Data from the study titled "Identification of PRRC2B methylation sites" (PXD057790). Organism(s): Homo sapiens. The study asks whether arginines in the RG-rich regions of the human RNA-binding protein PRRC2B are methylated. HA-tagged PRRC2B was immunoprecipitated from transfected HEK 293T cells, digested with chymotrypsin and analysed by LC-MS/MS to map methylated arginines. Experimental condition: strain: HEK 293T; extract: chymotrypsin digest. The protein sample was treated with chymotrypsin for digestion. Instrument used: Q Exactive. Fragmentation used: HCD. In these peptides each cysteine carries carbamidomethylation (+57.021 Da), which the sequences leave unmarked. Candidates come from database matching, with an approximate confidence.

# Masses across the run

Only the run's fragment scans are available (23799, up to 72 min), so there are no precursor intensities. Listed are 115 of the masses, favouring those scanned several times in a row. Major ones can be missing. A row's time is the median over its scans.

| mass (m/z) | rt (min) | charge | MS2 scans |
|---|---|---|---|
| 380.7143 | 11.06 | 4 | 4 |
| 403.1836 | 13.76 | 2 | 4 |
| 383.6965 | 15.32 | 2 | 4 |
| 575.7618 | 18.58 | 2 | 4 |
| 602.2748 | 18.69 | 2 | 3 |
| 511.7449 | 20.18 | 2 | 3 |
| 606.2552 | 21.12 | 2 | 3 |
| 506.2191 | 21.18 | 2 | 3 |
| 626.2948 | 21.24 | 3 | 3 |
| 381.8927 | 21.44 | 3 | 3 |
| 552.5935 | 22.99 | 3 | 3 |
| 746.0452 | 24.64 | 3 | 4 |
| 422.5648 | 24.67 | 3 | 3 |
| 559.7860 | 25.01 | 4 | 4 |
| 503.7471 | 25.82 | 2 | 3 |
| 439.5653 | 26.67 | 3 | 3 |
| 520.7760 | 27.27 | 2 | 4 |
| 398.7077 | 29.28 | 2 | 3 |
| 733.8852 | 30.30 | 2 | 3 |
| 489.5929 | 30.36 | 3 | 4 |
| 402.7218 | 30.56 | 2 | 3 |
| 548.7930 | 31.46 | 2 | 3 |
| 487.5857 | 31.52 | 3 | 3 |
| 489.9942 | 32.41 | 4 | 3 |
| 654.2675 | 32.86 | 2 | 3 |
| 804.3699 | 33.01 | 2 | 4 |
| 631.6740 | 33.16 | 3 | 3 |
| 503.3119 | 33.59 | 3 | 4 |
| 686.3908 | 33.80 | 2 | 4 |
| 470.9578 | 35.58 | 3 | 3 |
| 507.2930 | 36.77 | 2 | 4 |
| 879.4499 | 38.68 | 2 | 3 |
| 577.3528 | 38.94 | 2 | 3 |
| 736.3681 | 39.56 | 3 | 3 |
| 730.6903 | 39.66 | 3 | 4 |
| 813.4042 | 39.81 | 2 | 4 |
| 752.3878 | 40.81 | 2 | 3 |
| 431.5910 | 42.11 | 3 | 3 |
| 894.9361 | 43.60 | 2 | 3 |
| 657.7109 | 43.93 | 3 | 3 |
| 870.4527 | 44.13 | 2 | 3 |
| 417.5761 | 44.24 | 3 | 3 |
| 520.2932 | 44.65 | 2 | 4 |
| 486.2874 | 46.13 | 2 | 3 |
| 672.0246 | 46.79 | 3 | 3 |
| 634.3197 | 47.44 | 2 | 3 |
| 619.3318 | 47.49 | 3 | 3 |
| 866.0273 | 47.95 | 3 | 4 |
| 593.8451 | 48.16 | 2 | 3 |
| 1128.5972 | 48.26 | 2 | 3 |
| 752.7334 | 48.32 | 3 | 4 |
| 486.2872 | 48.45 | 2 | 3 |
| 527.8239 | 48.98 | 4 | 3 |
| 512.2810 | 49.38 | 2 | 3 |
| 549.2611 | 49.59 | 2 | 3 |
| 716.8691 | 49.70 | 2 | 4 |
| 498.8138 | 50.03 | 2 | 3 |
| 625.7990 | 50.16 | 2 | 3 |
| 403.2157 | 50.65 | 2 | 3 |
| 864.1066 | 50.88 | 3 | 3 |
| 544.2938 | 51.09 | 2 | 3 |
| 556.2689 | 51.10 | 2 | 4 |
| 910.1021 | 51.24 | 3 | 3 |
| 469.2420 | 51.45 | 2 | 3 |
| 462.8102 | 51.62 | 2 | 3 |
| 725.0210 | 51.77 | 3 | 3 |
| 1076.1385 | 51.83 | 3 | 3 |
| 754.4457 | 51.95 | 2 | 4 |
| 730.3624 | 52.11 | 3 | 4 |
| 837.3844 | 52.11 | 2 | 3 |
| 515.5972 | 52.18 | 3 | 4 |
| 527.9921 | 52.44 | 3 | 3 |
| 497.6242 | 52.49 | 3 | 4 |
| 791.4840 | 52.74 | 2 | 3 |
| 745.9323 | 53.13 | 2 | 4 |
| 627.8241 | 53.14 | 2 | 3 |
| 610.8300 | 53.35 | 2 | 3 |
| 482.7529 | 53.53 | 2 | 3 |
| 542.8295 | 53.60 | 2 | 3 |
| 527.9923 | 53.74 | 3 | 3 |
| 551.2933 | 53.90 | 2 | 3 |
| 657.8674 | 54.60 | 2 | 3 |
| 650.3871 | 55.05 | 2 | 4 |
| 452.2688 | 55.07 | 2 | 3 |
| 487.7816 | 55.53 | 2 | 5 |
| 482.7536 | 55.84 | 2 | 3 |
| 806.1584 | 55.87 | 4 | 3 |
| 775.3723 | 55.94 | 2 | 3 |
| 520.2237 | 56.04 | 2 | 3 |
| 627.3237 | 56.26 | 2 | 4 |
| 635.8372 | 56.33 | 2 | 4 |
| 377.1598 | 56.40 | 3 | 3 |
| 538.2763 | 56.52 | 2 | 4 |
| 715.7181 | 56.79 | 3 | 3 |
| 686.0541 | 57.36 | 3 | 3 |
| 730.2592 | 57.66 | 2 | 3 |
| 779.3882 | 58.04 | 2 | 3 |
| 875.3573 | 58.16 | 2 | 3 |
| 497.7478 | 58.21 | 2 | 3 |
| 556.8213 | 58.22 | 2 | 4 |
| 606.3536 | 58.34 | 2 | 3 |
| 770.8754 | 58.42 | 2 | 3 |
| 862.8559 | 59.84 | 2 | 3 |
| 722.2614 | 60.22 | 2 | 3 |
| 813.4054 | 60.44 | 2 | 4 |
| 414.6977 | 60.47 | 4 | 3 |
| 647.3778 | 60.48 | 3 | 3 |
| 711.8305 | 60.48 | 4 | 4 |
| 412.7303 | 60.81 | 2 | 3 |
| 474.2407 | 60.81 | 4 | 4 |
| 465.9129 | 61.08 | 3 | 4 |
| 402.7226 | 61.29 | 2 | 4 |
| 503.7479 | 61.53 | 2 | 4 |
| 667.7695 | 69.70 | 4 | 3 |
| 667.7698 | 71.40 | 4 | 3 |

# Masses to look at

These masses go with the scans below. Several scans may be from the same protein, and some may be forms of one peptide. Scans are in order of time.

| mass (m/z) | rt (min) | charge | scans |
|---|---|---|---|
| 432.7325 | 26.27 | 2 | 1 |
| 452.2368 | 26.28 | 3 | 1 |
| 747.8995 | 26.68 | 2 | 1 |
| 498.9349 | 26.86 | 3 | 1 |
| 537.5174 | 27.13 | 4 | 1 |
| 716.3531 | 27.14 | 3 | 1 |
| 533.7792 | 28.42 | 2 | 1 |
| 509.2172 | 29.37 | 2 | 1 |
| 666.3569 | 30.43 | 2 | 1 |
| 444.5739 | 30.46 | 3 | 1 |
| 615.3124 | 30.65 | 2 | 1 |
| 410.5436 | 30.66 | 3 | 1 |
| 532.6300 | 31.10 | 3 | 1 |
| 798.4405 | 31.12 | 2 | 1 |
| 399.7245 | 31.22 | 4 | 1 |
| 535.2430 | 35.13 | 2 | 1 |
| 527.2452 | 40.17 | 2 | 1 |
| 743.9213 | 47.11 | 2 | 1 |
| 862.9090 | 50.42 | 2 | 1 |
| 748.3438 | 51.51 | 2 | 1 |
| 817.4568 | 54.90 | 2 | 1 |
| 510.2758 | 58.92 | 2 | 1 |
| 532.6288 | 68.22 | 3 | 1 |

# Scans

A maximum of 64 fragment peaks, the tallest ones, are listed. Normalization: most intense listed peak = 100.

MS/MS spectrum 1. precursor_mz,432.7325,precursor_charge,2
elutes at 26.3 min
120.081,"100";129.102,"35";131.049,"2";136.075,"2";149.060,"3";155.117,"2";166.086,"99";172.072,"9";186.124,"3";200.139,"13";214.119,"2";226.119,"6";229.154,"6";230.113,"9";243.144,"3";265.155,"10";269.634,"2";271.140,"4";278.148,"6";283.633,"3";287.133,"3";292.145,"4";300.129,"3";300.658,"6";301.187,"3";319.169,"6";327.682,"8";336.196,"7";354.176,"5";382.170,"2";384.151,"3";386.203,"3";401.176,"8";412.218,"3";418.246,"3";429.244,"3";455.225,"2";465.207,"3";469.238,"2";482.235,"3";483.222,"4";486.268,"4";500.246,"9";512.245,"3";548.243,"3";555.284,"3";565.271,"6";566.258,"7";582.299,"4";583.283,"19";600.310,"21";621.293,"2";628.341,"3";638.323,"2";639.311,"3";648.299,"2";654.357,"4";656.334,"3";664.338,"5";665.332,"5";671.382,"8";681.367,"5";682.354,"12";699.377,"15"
Interpreted peaks: 166.086 is y(1), 265.155 is y(2), 200.139 is b(2), 301.187 is b(3), 429.244 is b(4), 486.268 is b(5), 600.310 is b(6), 300.658 is b(6)²⁺, 699.377 is b(7), 648.299 is y(6)-NH3, 412.218 is b(4)-NH3, 469.238 is b(5)-NH3, 582.299 is b(6)-H2O, 583.283 is b(6)-NH3, 292.145 is b(6)-NH3²⁺, 681.367 is b(7)-H2O, 682.354 is b(7)-NH3, 671.382 is a(7), 172.072 is GN internal, 186.124 is NV-CO internal, 214.119 is NV internal, 230.113 is TQ internal, 271.140 is GNV internal, 287.133 is TQG internal, 300.129 is QGN internal, 401.176 is TQGN internal, 120.081 is imm. F
Top hit: AKTQGNVF [95%]

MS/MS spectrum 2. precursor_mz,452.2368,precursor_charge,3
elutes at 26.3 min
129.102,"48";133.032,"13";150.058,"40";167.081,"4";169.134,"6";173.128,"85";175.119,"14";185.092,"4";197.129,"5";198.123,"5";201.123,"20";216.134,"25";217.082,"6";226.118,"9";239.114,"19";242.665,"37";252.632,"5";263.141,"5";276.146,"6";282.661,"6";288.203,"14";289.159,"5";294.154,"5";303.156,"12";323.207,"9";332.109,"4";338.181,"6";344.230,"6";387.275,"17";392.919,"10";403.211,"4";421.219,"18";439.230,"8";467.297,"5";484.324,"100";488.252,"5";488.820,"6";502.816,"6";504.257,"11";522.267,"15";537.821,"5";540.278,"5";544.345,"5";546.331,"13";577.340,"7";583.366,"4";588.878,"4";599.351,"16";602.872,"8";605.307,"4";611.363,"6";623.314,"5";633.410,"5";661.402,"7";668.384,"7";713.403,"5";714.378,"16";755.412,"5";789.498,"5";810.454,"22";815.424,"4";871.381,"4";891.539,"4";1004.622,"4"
Interpreted peaks: 175.119 is y(1), 288.203 is y(2), 387.275 is y(3), 484.324 is y(4), 242.665 is y(4)²⁺, 599.351 is y(5), 714.378 is y(6), 815.424 is y(7), 239.114 is b(2), 338.181 is b(3), 439.230 is b(4), 540.278 is b(5), 871.381 is b(8), 467.297 is y(4)-NH3, 421.219 is b(4)-H2O, 522.267 is b(5)-H2O, 623.314 is b(6)-H2O, 332.109 is TDD internal
Top hit: HTVTTTDDPVIR [99%]

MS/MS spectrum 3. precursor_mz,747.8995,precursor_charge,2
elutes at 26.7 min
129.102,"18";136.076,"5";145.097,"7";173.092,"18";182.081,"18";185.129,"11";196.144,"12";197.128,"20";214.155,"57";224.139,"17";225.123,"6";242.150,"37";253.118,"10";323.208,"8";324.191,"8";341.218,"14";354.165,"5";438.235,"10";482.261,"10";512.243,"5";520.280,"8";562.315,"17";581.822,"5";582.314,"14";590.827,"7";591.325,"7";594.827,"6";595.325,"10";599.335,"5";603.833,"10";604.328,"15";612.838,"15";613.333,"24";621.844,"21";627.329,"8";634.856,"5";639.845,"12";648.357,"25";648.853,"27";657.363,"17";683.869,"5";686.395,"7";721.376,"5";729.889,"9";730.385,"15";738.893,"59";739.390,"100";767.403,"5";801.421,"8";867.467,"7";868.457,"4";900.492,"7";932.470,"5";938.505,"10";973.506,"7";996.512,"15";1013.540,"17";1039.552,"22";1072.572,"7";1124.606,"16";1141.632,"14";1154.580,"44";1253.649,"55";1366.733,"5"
Interpreted peaks: 182.081 is y(1), 253.118 is y(2), 354.165 is y(3), 482.261 is y(4), 867.467 is y(7), 938.505 is y(8), 1039.552 is y(9), 520.280 is y(9)²⁺, 1154.580 is y(10), 1253.649 is y(11), 627.329 is y(11)²⁺, 1366.733 is y(12), 683.869 is y(12)²⁺, 242.150 is b(2), 341.218 is b(3), 1013.540 is b(9), 1141.632 is b(10), 621.844 is b(11)²⁺, 657.363 is b(12)²⁺, 224.139 is b(2)-H2O, 225.123 is b(2)-NH3, 323.208 is b(3)-H2O, 324.191 is b(3)-NH3, 438.235 is b(4)-H2O, 767.403 is b(7)-NH3, 868.457 is b(8)-NH3, 996.512 is b(9)-NH3, 1124.606 is b(10)-NH3, 562.315 is b(10)-H2O²⁺, 612.838 is b(11)-H2O²⁺, 613.333 is b(11)-NH3²⁺, 648.357 is b(12)-H2O²⁺, 648.853 is b(12)-NH3²⁺, 214.155 is a(2), 738.893 is precursor-H2O²⁺, 739.390 is precursor-NH3²⁺, 145.097 is TA-CO internal, 173.092 is TA internal, 136.076 is imm. Y
Top hit: QLVDTARTQKTAY [99%]

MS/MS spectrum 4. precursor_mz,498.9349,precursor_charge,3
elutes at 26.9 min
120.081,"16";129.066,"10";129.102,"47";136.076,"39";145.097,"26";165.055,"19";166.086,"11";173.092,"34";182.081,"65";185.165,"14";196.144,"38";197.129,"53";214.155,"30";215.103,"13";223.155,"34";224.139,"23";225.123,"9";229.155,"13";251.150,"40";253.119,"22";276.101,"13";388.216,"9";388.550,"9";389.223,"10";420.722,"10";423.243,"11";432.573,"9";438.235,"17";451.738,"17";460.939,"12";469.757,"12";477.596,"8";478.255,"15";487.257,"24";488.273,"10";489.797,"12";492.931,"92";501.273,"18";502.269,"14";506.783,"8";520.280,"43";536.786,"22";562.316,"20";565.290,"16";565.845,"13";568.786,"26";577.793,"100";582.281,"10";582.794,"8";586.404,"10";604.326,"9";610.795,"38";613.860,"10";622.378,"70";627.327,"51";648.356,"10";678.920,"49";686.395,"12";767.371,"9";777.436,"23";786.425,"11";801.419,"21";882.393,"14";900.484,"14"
Same neutral mass as scan 3, in a different charge state and at about the same time. The peaks in common include scan 3's y(1), y(2), y(9)²⁺ and y(11)²⁺.
Interpreted peaks: 182.081 is y(1), 253.119 is y(2), 469.757 is y(8)²⁺, 520.280 is y(9)²⁺, 577.793 is y(10)²⁺, 627.327 is y(11)²⁺, 568.786 is y(10)-H2O²⁺, 224.139 is b(2)-H2O, 225.123 is b(2)-NH3, 438.235 is b(4)-H2O, 562.316 is b(10)-H2O²⁺, 648.356 is b(12)-H2O²⁺, 214.155 is a(2), 492.931 is precursor-H2O³⁺, 136.076 is imm. Y
Top hit: QLVDTARTQKTAY [99%]

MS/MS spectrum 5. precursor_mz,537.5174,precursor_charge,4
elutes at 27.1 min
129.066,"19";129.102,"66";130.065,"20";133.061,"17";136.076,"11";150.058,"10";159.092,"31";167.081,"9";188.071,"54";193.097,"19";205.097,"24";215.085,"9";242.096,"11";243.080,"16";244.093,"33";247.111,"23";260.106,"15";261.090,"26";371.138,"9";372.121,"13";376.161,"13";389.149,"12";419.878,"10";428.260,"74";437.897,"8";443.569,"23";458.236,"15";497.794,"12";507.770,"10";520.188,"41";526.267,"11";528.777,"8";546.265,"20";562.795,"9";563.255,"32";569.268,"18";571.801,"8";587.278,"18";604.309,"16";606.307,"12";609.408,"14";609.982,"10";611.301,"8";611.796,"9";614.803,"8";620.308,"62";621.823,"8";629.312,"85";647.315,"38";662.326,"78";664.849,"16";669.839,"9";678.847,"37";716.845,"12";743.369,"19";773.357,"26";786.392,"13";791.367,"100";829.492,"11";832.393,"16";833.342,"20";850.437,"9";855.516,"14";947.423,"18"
Interpreted peaks: 205.097 is y(1), 563.255 is y(4), 662.326 is y(5), 791.367 is y(6), 716.845 is y(12)²⁺, 244.093 is b(2), 587.278 is b(5), 629.312 is b(11)²⁺, 419.878 is b(11)³⁺, 678.847 is b(12)²⁺, 743.369 is b(13)²⁺, 609.982 is b(16)³⁺, 389.149 is y(3)-H2O, 773.357 is y(6)-H2O, 569.268 is b(5)-H2O, 620.308 is b(11)-H2O²⁺, 669.839 is b(12)-H2O²⁺, 458.236 is VRSD internal, 159.092 is imm. W
Top hit: DQKSQKPRDSSVEVRSDW [99%]
Probably mixed in: GADGQTGLGHY [z=2] - 129.066 is b(2), 376.161 is y(3), 546.265 is y(5), 647.315 is y(6), 832.393 is y(8), 947.423 is y(9)

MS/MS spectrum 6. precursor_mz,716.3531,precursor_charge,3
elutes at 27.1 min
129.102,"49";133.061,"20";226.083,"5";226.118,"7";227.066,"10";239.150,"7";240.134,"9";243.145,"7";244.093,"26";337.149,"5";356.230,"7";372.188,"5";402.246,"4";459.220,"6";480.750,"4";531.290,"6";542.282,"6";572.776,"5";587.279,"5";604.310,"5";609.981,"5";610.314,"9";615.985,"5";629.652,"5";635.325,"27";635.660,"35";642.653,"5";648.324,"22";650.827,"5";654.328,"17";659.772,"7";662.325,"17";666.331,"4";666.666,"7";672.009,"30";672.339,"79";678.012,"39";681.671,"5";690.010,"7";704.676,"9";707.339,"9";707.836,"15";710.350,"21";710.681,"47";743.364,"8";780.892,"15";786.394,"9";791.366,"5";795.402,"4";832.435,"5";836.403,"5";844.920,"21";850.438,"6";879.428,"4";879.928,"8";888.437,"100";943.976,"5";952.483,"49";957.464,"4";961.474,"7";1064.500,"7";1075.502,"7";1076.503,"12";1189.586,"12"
Same neutral mass as scan 5, at another charge and at about the same time. Shared peaks include scan 5's b(2), b(5), b(13)²⁺, y(5) and y(6).
Interpreted peaks: 662.325 is y(5), 791.366 is y(6), 1064.500 is y(9), 780.892 is y(13)²⁺, 844.920 is y(14)²⁺, 888.437 is y(15)²⁺, 952.483 is y(16)²⁺, 635.325 is y(16)³⁺, 678.012 is y(17)³⁺, 244.093 is b(2), 372.188 is b(3), 459.220 is b(4), 587.279 is b(5), 542.282 is b(9)²⁺, 743.364 is b(13)²⁺, 707.836 is y(12)-H2O²⁺, 836.403 is y(14)-NH3²⁺, 879.428 is y(15)-H2O²⁺, 879.928 is y(15)-NH3²⁺, 943.976 is y(16)-NH3²⁺, 226.083 is b(2)-H2O, 227.066 is b(2)-NH3, 795.402 is b(7)-NH3, 710.350 is precursor-H2O³⁺, 710.681 is precursor-NH3³⁺, 635.660 is y(16)³⁺ 13C
Top hit: DQKSQKPRDSSVEVRSDW [90%]

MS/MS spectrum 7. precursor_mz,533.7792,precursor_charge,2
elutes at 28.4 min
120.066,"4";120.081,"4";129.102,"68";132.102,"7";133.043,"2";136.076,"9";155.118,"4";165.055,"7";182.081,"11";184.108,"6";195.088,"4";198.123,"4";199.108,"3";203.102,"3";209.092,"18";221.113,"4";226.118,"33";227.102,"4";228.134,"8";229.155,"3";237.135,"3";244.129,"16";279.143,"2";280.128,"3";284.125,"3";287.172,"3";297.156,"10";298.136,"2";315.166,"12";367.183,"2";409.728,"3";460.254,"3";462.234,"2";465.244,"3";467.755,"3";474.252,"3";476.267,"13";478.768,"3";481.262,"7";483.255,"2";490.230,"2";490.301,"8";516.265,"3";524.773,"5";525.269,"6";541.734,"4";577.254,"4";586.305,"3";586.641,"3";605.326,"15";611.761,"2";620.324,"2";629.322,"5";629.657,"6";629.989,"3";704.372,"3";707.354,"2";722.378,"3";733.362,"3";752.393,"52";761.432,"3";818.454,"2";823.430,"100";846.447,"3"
Interpreted peaks: 120.066 is y(1), 221.113 is y(2), 490.301 is y(4), 605.326 is y(5), 752.393 is y(6), 823.430 is y(7), 476.267 is y(8)²⁺, 244.129 is b(2), 315.166 is b(3), 462.234 is b(4), 733.362 is b(6), 367.183 is b(6)²⁺, 846.447 is b(7), 474.252 is b(8)²⁺, 203.102 is y(2)-H2O, 467.755 is y(8)-NH3²⁺, 226.118 is b(2)-H2O, 227.102 is b(2)-NH3, 297.156 is b(3)-H2O, 280.128 is b(5)-H2O²⁺, 465.244 is b(8)-H2O²⁺, 287.172 is a(3), 818.454 is a(7), 524.773 is precursor-H2O²⁺, 525.269 is precursor-NH3²⁺, 120.081 is imm. F
Top hit: DKAFDRITT [99%]

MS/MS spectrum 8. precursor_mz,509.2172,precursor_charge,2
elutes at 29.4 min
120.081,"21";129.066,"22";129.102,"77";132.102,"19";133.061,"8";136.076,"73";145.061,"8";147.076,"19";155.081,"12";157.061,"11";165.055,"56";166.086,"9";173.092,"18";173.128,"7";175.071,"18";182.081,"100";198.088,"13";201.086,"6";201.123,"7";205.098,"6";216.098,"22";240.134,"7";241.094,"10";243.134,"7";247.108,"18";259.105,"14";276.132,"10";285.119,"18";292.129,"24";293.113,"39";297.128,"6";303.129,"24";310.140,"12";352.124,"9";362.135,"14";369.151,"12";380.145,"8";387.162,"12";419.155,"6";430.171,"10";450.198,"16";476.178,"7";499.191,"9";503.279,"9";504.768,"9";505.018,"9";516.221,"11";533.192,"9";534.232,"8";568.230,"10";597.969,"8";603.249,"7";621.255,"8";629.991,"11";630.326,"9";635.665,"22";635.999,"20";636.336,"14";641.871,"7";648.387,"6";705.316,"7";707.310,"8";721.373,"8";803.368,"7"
Interpreted peaks: 182.081 is y(1), 310.140 is y(2), 568.230 is y(6), 175.071 is b(2), 303.129 is b(3), 450.198 is b(4), 621.255 is b(7), 292.129 is y(2)-H2O, 293.113 is y(2)-NH3, 380.145 is y(3)-NH3, 157.061 is b(2)-H2O, 285.119 is b(3)-H2O, 603.249 is b(7)-H2O, 147.076 is a(2), 259.105 is GGGS internal, 120.081 is imm. F, 136.076 is imm. Y
Top hit: SSQFGGGSQY [98%]

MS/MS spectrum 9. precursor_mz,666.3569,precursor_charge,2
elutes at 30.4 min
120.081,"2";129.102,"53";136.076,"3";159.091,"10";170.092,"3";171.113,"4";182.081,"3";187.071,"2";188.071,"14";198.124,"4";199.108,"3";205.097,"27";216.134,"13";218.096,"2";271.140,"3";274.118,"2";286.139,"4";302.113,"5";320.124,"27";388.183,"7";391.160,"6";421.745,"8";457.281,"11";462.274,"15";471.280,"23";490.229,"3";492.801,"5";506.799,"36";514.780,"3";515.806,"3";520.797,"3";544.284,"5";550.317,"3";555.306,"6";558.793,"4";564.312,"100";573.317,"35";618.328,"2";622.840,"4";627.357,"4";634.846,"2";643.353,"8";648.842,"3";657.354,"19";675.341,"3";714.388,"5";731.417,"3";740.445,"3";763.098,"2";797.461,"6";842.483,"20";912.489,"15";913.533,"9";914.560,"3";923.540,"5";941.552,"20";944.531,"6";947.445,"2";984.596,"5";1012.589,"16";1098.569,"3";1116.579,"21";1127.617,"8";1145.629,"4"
Interpreted peaks: 205.097 is y(1), 320.124 is y(2), 391.160 is y(3), 490.229 is y(4), 618.328 is y(5), 675.341 is y(6), 944.531 is y(8), 1116.579 is y(10), 558.793 is y(10)²⁺, 622.840 is y(11)²⁺, 216.134 is b(2), 388.183 is b(4), 544.284 is b(5), 714.388 is b(7), 842.483 is b(8), 421.745 is b(8)²⁺, 941.552 is b(9), 471.280 is b(9)²⁺, 1012.589 is b(10), 506.799 is b(10)²⁺, 1127.617 is b(11), 564.312 is b(11)²⁺, 302.113 is y(2)-H2O, 1098.569 is y(10)-H2O, 198.124 is b(2)-H2O, 199.108 is b(2)-NH3, 923.540 is b(9)-H2O, 462.274 is b(9)-H2O²⁺, 555.306 is b(11)-H2O²⁺, 984.596 is a(10), 657.354 is precursor-H2O²⁺, 171.113 is LG internal, 187.071 is AD internal, 286.139 is VAD internal, 159.091 is imm. W
Top hit: SKGDRLGKVADW [99%]

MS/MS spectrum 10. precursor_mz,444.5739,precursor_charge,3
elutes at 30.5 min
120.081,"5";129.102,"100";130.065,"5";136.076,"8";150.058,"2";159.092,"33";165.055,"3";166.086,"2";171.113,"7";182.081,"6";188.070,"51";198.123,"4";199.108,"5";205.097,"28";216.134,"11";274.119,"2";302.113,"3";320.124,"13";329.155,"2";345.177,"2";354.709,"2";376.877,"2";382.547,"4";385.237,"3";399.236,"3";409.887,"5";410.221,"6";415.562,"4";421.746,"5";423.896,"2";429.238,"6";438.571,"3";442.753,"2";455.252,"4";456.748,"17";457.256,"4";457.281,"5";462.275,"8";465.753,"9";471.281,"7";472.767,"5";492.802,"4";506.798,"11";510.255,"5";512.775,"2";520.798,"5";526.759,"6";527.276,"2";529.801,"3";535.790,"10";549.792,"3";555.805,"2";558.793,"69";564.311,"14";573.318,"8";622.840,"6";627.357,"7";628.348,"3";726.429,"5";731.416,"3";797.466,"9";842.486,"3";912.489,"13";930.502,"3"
Same neutral mass as scan 9, in a different charge state and at about the same time. Recurring here: that scan's b(8)²⁺, b(9)²⁺, b(10)²⁺, b(11)²⁺, y(1), y(2), y(10)²⁺ and y(11)²⁺.
Interpreted peaks: 205.097 is y(1), 320.124 is y(2), 472.767 is y(8)²⁺, 558.793 is y(10)²⁺, 622.840 is y(11)²⁺, 415.562 is y(11)³⁺, 216.134 is b(2), 842.486 is b(8), 421.746 is b(8)²⁺, 471.281 is b(9)²⁺, 506.798 is b(10)²⁺, 564.311 is b(11)²⁺, 302.113 is y(2)-H2O, 549.792 is y(10)-H2O²⁺, 198.123 is b(2)-H2O, 199.108 is b(2)-NH3, 462.275 is b(9)-H2O²⁺, 438.571 is precursor-H2O³⁺, 329.155 is GDR internal, 159.092 is imm. W
Top hit: SKGDRLGKVADW [99%]

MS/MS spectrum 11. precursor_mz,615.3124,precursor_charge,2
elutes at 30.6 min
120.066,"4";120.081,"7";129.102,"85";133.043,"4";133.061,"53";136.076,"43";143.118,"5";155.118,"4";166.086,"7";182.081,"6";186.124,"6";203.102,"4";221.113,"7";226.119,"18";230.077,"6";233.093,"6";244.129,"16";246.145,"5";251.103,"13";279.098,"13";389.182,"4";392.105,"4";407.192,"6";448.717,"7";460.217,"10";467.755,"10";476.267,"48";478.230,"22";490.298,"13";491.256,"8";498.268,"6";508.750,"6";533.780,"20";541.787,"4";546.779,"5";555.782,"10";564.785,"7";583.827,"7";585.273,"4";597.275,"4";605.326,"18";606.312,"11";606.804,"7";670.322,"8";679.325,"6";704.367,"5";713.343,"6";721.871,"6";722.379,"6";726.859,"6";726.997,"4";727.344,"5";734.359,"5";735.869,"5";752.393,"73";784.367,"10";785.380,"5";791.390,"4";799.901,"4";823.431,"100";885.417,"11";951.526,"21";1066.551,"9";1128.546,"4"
Against scan 7, this peptide measures about 163.07 Da heavier. Shared peaks include that scan's y(1), y(2), y(4), y(5), y(6), y(7) and y(8)²⁺. Shifted by that mass, divided by the ion's charge: scan 7's b(2) to 407.192 (b(3) here), b(3) to 478.230 (b(4) here), b(6)²⁺ to 448.717 (b(7)²⁺ here), b(8)²⁺ to 555.782 (b(9)²⁺ here).
Interpreted peaks: 120.066 is y(1), 221.113 is y(2), 490.298 is y(4), 605.326 is y(5), 752.393 is y(6), 823.431 is y(7), 951.526 is y(8), 476.267 is y(8)²⁺, 1066.551 is y(9), 533.780 is y(9)²⁺, 279.098 is b(2), 407.192 is b(3), 478.230 is b(4), 448.717 is b(7)²⁺, 555.782 is b(9)²⁺, 203.102 is y(2)-H2O, 467.755 is y(8)-NH3²⁺, 389.182 is b(3)-H2O, 460.217 is b(4)-H2O, 546.779 is b(9)-H2O²⁺, 251.103 is a(2), 606.312 is precursor-H2O²⁺, 606.804 is precursor-NH3²⁺, 244.129 is DK internal, 120.081 is imm. F, 136.076 is imm. Y
Top hit: YDKAFDRITT [99%]

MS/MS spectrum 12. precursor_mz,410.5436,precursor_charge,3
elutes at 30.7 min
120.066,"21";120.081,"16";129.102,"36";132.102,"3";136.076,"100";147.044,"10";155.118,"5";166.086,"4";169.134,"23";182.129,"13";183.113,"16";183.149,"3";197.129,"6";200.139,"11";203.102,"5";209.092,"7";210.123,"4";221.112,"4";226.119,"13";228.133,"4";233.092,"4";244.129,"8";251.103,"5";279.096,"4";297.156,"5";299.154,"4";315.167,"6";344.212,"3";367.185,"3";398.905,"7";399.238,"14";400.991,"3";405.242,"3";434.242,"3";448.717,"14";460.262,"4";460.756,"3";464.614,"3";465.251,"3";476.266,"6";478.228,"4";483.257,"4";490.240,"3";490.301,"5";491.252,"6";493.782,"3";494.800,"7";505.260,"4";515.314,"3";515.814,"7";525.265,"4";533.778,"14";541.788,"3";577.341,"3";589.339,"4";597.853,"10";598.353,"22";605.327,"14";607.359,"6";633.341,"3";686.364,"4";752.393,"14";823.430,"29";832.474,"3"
Same neutral mass as scan 11, in a different charge state and at about the same time. Recurring here: scan 11's y(1), y(2), y(4), y(5), y(6), y(7), y(8)²⁺ and y(9)²⁺.
Interpreted peaks: 120.066 is y(1), 221.112 is y(2), 490.301 is y(4), 605.327 is y(5), 752.393 is y(6), 823.430 is y(7), 476.266 is y(8)²⁺, 533.778 is y(9)²⁺, 279.096 is b(2), 478.228 is b(4), 448.717 is b(7)²⁺, 505.260 is b(8)²⁺, 203.102 is y(2)-H2O, 525.265 is y(9)-NH3²⁺, 251.103 is a(2), 200.139 is KA internal, 244.129 is DK internal, 315.167 is DKA internal, 490.240 is AFDR internal, 120.081 is imm. F, 136.076 is imm. Y
Top hit: YDKAFDRITT [99%]

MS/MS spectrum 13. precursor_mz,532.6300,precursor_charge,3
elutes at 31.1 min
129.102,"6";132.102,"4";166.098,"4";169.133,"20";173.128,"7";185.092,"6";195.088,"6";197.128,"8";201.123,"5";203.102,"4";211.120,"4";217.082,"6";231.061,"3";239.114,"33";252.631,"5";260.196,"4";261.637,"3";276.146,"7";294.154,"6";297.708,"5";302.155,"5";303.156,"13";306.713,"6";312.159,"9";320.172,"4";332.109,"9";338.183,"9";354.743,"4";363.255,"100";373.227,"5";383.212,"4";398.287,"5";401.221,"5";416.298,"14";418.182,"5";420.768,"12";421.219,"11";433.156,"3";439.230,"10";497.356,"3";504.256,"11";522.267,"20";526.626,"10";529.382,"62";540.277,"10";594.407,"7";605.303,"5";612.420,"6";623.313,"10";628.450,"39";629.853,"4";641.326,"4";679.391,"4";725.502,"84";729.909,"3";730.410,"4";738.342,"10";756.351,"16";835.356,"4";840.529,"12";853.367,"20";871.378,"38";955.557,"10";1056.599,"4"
Relative to scan 2, this peptide measures about 241.18 Da heavier. The peaks in common include that scan's b(2), b(3), b(4), b(5) and b(8). Shifted by that mass, divided by the ion's charge: that scan's y(1) to 416.298 (y(3) here), y(2) to 529.382 (y(4) here), y(3) to 628.450 (y(5) here), y(4) to 725.502 (y(6) here), y(4)²⁺ to 363.255 (y(6)²⁺ here).
Interpreted peaks: 132.102 is y(1), 260.196 is y(2), 416.298 is y(3), 529.382 is y(4), 628.450 is y(5), 725.502 is y(6), 363.255 is y(6)²⁺, 840.529 is y(7), 420.768 is y(7)²⁺, 955.557 is y(8), 1056.599 is y(9), 629.853 is y(11)²⁺, 679.391 is y(12)²⁺, 729.909 is y(13)²⁺, 239.114 is b(2), 338.183 is b(3), 439.230 is b(4), 540.277 is b(5), 641.326 is b(6), 756.351 is b(7), 871.378 is b(8), 398.287 is y(3)-H2O, 354.743 is y(6)-NH3²⁺, 320.172 is b(3)-H2O, 421.219 is b(4)-H2O, 522.267 is b(5)-H2O, 261.637 is b(5)-H2O²⁺, 623.313 is b(6)-H2O, 312.159 is b(6)-H2O²⁺, 738.342 is b(7)-H2O, 853.367 is b(8)-H2O, 211.120 is a(2), 526.626 is precursor-H2O³⁺, 169.133 is PV-CO internal, 173.128 is TV-CO internal, 185.092 is TT-H2O internal, 197.128 is PV internal, 201.123 is TV internal, 203.102 is TT internal, 217.082 is TD internal, 231.061 is DD internal, 332.109 is TDD internal, 433.156 is TTDD internal, 497.356 is VIRK internal, 594.407 is PVIRK internal, 730.410 is y(13)²⁺ 13C
Top hit: HTVTTTDDPVIRKL [99%]

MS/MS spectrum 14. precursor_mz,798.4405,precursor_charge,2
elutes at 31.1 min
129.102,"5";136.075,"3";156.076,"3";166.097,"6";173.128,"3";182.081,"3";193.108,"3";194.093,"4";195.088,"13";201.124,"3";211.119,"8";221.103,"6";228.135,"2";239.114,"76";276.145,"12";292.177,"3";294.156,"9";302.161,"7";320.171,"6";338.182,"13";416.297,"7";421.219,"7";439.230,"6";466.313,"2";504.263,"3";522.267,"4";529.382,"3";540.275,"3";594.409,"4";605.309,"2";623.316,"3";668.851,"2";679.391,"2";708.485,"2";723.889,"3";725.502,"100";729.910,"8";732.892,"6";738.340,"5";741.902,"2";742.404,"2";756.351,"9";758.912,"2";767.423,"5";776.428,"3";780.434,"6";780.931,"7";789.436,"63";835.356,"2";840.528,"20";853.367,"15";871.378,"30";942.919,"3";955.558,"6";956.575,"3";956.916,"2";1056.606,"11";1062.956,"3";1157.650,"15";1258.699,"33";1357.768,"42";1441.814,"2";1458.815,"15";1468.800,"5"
The same neutral mass as scan 13, in a different charge state and at about the same time. The peaks in common include scan 13's y(3), y(4), y(6), y(7), y(8), y(9), y(12)²⁺ and y(13)²⁺.
Interpreted peaks: 416.297 is y(3), 529.382 is y(4), 725.502 is y(6), 840.528 is y(7), 955.558 is y(8), 1056.606 is y(9), 1157.650 is y(10), 1258.699 is y(11), 1357.768 is y(12), 679.391 is y(12)²⁺, 1458.815 is y(13), 729.910 is y(13)²⁺, 239.114 is b(2), 338.182 is b(3), 439.230 is b(4), 540.275 is b(5), 756.351 is b(7), 871.378 is b(8), 668.851 is b(12)²⁺, 732.892 is b(13)²⁺, 221.103 is b(2)-H2O, 320.171 is b(3)-H2O, 421.219 is b(4)-H2O, 522.267 is b(5)-H2O, 623.316 is b(6)-H2O, 738.340 is b(7)-H2O, 853.367 is b(8)-H2O, 723.889 is b(13)-H2O²⁺, 211.119 is a(2), 789.436 is precursor-H2O²⁺, 173.128 is TV-CO internal, 201.124 is TV internal, 466.313 is PVIR internal, 594.409 is PVIRK internal
Top hit: HTVTTTDDPVIRKL [99%]

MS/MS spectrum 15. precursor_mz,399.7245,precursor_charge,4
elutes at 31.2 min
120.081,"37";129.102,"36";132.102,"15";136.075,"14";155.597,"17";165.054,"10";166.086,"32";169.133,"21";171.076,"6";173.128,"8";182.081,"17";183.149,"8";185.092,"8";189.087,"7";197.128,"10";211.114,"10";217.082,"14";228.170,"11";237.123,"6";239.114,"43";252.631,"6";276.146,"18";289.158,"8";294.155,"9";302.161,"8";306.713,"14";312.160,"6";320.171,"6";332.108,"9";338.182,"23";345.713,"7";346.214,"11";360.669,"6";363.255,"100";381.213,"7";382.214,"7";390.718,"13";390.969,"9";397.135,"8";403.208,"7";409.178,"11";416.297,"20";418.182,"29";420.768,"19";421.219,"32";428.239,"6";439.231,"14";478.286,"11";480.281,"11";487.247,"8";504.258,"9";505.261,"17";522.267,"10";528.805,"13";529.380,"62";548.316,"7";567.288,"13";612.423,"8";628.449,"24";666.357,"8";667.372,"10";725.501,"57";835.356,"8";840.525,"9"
The same neutral mass as scan 13, in a different charge state and at about the same time. Recurring here: that scan's y(1), y(3), y(4), y(5), y(6), y(6)²⁺, y(7) and y(7)²⁺.
Interpreted peaks: 132.102 is y(1), 416.297 is y(3), 529.380 is y(4), 628.449 is y(5), 725.501 is y(6), 363.255 is y(6)²⁺, 840.525 is y(7), 420.768 is y(7)²⁺, 478.286 is y(8)²⁺, 528.805 is y(9)²⁺, 239.114 is b(2), 338.182 is b(3), 439.231 is b(4), 320.171 is b(3)-H2O, 421.219 is b(4)-H2O, 211.114 is b(4)-H2O²⁺, 522.267 is b(5)-H2O, 312.160 is b(6)-H2O²⁺, 169.133 is PV-CO internal, 189.087 is TD-CO internal, 197.128 is PV internal, 217.082 is TD internal, 332.108 is TDD internal
Top hit: HTVTTTDDPVIRKL [99%]

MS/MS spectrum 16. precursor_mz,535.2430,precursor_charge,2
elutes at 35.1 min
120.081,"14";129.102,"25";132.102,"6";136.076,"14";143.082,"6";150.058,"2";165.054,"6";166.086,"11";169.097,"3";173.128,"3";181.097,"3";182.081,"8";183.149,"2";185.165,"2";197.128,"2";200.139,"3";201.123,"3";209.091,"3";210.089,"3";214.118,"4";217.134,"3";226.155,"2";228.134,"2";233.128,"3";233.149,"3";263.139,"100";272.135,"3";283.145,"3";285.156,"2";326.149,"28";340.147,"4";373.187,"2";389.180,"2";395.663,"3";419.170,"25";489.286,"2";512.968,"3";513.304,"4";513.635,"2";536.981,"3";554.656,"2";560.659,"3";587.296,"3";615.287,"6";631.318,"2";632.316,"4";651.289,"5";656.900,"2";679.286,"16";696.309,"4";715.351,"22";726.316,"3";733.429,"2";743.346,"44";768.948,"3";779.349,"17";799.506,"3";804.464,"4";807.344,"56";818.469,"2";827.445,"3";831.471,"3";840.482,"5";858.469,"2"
Interpreted peaks: 166.086 is y(1), 263.139 is y(2), 272.135 is b(2), 419.170 is b(3), 679.286 is b(5), 340.147 is b(5)²⁺, 807.344 is b(6), 373.187 is y(3)-H2O, 615.287 is b(5)-CH4SO, 743.346 is b(6)-CH4SO, 395.663 is b(6)-NH3²⁺, 651.289 is a(5), 779.349 is a(6), 389.180 is PYQ internal, 120.081 is imm. F, 136.076 is imm. Y
Top hit: RDM[Oxidation]PYQPF [98%]

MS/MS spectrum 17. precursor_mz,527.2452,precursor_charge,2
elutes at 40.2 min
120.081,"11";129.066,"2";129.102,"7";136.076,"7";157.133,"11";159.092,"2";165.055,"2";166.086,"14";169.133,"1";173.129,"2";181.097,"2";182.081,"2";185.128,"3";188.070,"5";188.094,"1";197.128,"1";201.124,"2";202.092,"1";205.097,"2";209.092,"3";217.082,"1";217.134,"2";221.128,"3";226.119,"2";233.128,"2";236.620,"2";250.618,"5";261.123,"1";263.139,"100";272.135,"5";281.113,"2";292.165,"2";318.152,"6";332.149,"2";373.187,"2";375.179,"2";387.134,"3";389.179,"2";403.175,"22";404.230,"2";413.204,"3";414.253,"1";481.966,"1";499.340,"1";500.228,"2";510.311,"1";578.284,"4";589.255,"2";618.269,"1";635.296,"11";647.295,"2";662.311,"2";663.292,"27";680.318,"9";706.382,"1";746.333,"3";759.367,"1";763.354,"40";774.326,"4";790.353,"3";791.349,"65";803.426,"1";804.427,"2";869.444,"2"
Against scan 16, the neutral mass is about 16.00 Da lighter. Recurring here: scan 16's b(2), y(1) and y(2). Moved by the same mass, divided by the ion's charge: that scan's b(3) to 403.175, b(5) to 663.292, b(5)²⁺ to 332.149, b(6) to 791.349.
Interpreted peaks: 166.086 is y(1), 263.139 is y(2), 272.135 is b(2), 403.175 is b(3), 500.228 is b(4), 250.618 is b(4)²⁺, 663.292 is b(5), 332.149 is b(5)²⁺, 791.349 is b(6), 373.187 is y(3)-H2O, 774.326 is b(6)-NH3, 375.179 is a(3), 635.296 is a(5), 763.354 is a(6), 226.119 is QP internal, 233.128 is PY-CO internal, 261.123 is PY internal, 389.179 is PYQ internal, 120.081 is imm. F, 136.076 is imm. Y
Top hit: RDMPYQPF [99%]

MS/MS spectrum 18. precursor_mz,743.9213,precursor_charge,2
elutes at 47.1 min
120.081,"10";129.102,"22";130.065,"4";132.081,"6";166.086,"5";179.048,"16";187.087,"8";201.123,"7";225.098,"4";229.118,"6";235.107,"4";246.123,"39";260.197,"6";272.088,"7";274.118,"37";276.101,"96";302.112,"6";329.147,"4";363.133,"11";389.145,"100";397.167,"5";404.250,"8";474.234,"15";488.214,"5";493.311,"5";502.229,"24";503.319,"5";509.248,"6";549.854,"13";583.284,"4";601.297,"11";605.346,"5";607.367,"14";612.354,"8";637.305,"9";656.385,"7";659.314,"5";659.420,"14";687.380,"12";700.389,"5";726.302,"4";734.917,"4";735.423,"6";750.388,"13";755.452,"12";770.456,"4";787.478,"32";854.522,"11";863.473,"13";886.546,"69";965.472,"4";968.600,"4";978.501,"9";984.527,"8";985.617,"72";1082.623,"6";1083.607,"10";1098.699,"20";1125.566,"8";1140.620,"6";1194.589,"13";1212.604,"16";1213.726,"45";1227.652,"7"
Interpreted peaks: 260.197 is y(2), 404.250 is y(4), 503.319 is y(5), 659.420 is y(6), 787.478 is y(7), 886.546 is y(8), 985.617 is y(9), 493.311 is y(9)²⁺, 1098.699 is y(10), 549.854 is y(10)²⁺, 1213.726 is y(11), 607.367 is y(11)²⁺, 274.118 is b(2), 389.145 is b(3), 502.229 is b(4), 601.297 is b(5), 984.527 is b(8), 1140.620 is b(10), 1227.652 is b(11), 770.456 is y(7)-NH3, 583.284 is b(5)-H2O, 246.123 is a(2), 474.234 is a(4), 734.917 is precursor-H2O²⁺, 201.123 is DI-CO internal, 229.118 is DI internal, 302.112 is WD internal, 735.423 is precursor-H2O²⁺ 13C
Top hit: SWDIVVQRVGSKL [99%]

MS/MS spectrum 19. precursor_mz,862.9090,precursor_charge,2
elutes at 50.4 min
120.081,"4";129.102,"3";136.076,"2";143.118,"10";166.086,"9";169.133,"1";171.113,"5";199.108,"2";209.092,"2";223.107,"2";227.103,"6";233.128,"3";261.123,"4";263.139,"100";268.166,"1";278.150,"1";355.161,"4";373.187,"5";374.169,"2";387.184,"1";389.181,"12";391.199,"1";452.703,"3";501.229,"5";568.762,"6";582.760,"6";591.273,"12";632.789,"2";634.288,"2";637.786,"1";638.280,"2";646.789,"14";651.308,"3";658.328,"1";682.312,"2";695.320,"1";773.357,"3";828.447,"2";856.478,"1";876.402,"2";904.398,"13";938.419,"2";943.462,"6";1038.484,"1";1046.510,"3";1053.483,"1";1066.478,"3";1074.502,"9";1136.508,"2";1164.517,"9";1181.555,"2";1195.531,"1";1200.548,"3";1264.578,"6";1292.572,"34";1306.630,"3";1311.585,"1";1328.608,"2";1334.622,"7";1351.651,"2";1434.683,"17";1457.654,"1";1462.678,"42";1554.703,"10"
Compared with scan 17, the neutral mass is about 671.33 Da heavier. Shared peaks include that scan's y(1) and y(2). Moved by the same mass: scan 17's b(2) to 943.462 (b(8) here), b(3) to 1074.502 (b(9) here), b(5) to 1334.622 (b(11) here), b(6) to 1462.678 (b(12) here).
Interpreted peaks: 166.086 is y(1), 263.139 is y(2), 391.199 is y(3), 651.308 is y(5), 1053.483 is y(8), 1200.548 is y(9), 1328.608 is y(10), 1457.654 is y(11), 1554.703 is y(12), 171.113 is b(2), 268.166 is b(3), 943.462 is b(8), 1074.502 is b(9), 1334.622 is b(11), 1462.678 is b(12), 373.187 is y(3)-H2O, 374.169 is y(3)-NH3, 634.288 is y(5)-NH3, 1311.585 is y(10)-NH3, 143.118 is a(2), 1046.510 is a(9), 1306.630 is a(11), 1434.683 is a(12), 199.108 is PE-CO internal, 209.092 is PE-H2O internal, 227.103 is PE internal, 233.128 is PY-CO internal, 261.123 is PY internal, 355.161 is PEQ internal, 389.181 is PYQ internal, 658.328 is PEQFR internal, 773.357 is PEQFRD internal, 120.081 is imm. F, 136.076 is imm. Y
Top hit: AVPEQFRDMPYQPF [99%]

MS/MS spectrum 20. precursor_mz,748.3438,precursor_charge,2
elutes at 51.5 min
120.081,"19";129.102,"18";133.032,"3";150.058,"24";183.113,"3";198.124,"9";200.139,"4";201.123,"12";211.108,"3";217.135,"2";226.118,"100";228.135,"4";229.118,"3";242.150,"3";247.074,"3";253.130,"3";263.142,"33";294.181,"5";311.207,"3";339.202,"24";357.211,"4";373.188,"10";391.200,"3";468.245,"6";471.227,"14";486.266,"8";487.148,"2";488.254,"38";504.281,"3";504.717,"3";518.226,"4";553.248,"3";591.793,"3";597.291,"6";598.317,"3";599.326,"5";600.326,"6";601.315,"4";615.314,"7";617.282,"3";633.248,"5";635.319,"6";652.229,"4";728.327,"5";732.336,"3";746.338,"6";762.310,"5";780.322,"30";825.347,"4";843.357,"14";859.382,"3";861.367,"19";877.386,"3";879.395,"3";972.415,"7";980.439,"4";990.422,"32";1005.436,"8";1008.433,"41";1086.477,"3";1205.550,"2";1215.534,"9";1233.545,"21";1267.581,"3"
Interpreted peaks: 150.058 is y(1), 263.142 is y(2), 391.200 is y(3), 488.254 is y(4), 635.319 is y(5), 1267.581 is y(10), 229.118 is b(2), 357.211 is b(3), 746.338 is b(6), 861.367 is b(7), 1008.433 is b(8), 504.717 is b(8)²⁺, 553.248 is b(9)²⁺, 1233.545 is b(10), 617.282 is b(10)²⁺, 373.188 is y(3)-H2O, 471.227 is y(4)-NH3, 732.336 is y(6)-H2O, 211.108 is b(2)-H2O, 339.202 is b(3)-H2O, 468.245 is b(4)-H2O, 597.291 is b(5)-H2O, 728.327 is b(6)-H2O, 843.357 is b(7)-H2O, 990.422 is b(8)-H2O, 1215.534 is b(10)-H2O, 201.123 is a(2), 980.439 is a(8), 1205.550 is a(10), 198.124 is PQ-CO internal, 226.118 is PQ internal, 242.150 is QL internal, 247.074 is MD internal, 518.226 is KEEM internal, 120.081 is imm. F
Top hit: EVKEEMDFPQLM [99%]

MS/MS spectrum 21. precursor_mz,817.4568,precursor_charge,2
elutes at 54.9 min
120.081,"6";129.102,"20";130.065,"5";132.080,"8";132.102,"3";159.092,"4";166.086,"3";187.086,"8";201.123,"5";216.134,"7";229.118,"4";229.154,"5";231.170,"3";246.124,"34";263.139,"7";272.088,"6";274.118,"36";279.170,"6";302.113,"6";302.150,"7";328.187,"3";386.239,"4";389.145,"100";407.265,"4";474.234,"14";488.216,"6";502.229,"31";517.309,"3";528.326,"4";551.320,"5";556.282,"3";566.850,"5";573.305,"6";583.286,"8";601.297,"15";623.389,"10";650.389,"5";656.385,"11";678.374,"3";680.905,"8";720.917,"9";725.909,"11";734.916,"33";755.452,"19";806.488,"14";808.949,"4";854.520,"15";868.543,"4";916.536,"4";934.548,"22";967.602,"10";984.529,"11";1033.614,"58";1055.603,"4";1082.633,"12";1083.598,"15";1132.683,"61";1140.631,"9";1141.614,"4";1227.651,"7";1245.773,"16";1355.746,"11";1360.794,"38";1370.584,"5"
Against scan 18, the neutral mass is about 147.07 Da heavier. The peaks in common include that scan's b(2), b(3), b(4), b(5), b(8), b(10) and b(11). Shifted by that mass: that scan's y(2) to 407.265 (y(3) here), y(4) to 551.320 (y(5) here), y(5) to 650.389 (y(6) here), y(6) to 806.488 (y(7) here), y(7) to 934.548 (y(8) here).
Interpreted peaks: 166.086 is y(1), 279.170 is y(2), 407.265 is y(3), 551.320 is y(5), 650.389 is y(6), 806.488 is y(7), 934.548 is y(8), 1033.614 is y(9), 517.309 is y(9)²⁺, 1132.683 is y(10), 566.850 is y(10)²⁺, 1245.773 is y(11), 623.389 is y(11)²⁺, 1360.794 is y(12), 680.905 is y(12)²⁺, 274.118 is b(2), 389.145 is b(3), 502.229 is b(4), 601.297 is b(5), 984.529 is b(8), 1083.598 is b(9), 1140.631 is b(10), 1227.651 is b(11), 1355.746 is b(12), 678.374 is b(12)²⁺, 734.916 is b(13)²⁺, 916.536 is y(8)-H2O, 583.286 is b(5)-H2O, 725.909 is b(13)-H2O²⁺, 246.124 is a(2), 474.234 is a(4), 573.305 is a(5), 1055.603 is a(9), 808.949 is precursor-NH3²⁺, 201.123 is DI-CO internal, 216.134 is SK internal, 229.118 is DI internal, 302.113 is WD internal, 328.187 is DIV internal, 386.239 is GSKL internal, 120.081 is imm. F, 159.092 is imm. W
Top hit: SWDIVVQRVGSKLF [99%]

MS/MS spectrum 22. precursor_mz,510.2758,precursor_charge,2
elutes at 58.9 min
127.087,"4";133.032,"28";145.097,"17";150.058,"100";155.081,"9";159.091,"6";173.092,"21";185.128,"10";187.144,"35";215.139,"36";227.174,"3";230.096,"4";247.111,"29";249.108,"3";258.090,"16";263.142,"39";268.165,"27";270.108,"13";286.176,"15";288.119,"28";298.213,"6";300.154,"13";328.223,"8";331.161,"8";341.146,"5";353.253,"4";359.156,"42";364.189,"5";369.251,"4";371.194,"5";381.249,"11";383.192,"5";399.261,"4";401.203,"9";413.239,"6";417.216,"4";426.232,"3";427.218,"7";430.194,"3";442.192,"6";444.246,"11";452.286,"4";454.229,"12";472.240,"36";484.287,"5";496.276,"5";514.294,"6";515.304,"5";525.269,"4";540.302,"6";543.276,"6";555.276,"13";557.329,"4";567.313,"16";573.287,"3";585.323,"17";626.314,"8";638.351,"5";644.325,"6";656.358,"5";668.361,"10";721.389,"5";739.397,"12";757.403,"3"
Interpreted peaks: 150.058 is y(1), 263.142 is y(2), 364.189 is y(3), 173.092 is b(2), 288.119 is b(3), 359.156 is b(4), 472.240 is b(5), 585.323 is b(6), 656.358 is b(7), 757.403 is b(8), 417.216 is y(4)-H2O, 155.081 is b(2)-H2O, 270.108 is b(3)-H2O, 341.146 is b(4)-H2O, 454.229 is b(5)-H2O, 567.313 is b(6)-H2O, 638.351 is b(7)-H2O, 739.397 is b(8)-H2O, 145.097 is a(2), 331.161 is a(4), 444.246 is a(5), 557.329 is a(6), 185.128 is AI internal, 187.144 is TL-CO internal, 215.139 is TL internal, 227.174 is IL internal, 268.165 is LAT-H2O internal, 286.176 is LAT internal, 298.213 is AIL internal, 300.154 is DAI internal, 369.251 is AILA internal, 399.261 is ILAT internal, 401.203 is TDAI internal, 413.239 is DAIL internal
Top hit: ATDAILATLM [99%]

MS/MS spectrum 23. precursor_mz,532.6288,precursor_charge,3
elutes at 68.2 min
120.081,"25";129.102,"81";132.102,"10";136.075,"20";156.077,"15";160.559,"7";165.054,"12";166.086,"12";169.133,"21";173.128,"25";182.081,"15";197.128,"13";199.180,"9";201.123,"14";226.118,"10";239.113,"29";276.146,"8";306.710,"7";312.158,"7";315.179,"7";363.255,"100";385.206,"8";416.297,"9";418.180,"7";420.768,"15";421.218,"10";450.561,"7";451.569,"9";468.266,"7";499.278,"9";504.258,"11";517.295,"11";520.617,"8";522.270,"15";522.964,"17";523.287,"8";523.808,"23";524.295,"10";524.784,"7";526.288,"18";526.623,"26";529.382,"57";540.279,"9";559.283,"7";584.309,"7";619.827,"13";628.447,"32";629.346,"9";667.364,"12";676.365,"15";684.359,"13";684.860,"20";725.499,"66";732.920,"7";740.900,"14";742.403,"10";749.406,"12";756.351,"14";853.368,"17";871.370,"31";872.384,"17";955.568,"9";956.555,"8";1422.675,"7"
The same neutral mass as scan 14, at another charge, but 37 min later. Shared peaks include that scan's b(2), b(5), b(7), b(8), y(3), y(4) and y(6).
Interpreted peaks: 132.102 is y(1), 416.297 is y(3), 529.382 is y(4), 628.447 is y(5), 725.499 is y(6), 363.255 is y(6)²⁺, 420.768 is y(7)²⁺, 239.113 is b(2), 540.279 is b(5), 756.351 is b(7), 871.370 is b(8), 421.218 is b(4)-H2O, 522.270 is b(5)-H2O, 312.158 is b(6)-H2O²⁺, 853.368 is b(8)-H2O, 526.623 is precursor-H2O³⁺, 169.133 is PV-CO internal, 173.128 is TV-CO internal, 197.128 is PV internal, 201.123 is TV internal
Top hit: HTVTTTDDPVIRKL [99%]

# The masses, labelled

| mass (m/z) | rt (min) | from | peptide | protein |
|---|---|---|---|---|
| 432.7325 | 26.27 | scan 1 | AKTQGNVF | EIF3D |
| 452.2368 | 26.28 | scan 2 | HTVTTTDDPVIR | EIF3D |
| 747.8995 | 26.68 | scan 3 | QLVDTARTQKTAY | EIF3D |
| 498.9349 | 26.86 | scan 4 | QLVDTARTQKTAY | EIF3D |
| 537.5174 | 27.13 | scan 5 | DQKSQKPRDSSVEVRSDW | EIF3D |
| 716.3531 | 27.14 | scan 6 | DQKSQKPRDSSVEVRSDW | EIF3D |
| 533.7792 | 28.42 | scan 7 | DKAFDRITT | EIF3D |
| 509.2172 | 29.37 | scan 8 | SSQFGGGSQY | EIF3D |
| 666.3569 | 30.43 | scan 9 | SKGDRLGKVADW | EIF3D |
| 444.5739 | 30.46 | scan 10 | SKGDRLGKVADW | EIF3D |
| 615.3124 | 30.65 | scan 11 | YDKAFDRITT | EIF3D |
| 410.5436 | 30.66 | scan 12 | YDKAFDRITT | EIF3D |
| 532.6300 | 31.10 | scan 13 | HTVTTTDDPVIRKL | EIF3D |
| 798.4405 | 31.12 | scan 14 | HTVTTTDDPVIRKL | EIF3D |
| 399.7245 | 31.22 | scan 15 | HTVTTTDDPVIRKL | EIF3D |
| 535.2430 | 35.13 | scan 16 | RDM[Oxidation]PYQPF | EIF3D |
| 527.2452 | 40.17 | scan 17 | RDMPYQPF | EIF3D |
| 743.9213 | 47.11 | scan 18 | SWDIVVQRVGSKL | EIF3D |
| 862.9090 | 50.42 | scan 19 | AVPEQFRDMPYQPF | EIF3D |
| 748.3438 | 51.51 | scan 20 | EVKEEMDFPQLM | EIF3D |
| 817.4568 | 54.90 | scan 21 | SWDIVVQRVGSKLF | EIF3D |
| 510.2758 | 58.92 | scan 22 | ATDAILATLM | EIF3D |
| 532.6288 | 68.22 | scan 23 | HTVTTTDDPVIRKL | EIF3D |

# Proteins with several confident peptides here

- Scans 1, 2, 3, 4, 5, 6, 7, 8, 9, 10, 11, 12, 13, 14, 15, 16, 17, 18, 19, 20, 21, 22 and 23: 15 peptides of Eukaryotic translation initiation factor 3 subunit D (EIF3D, O15371). These scans cover residues 20-45, 60-69, 81-93, 151-180, 202-211, 225-256 and 264-277 of its 548 residues.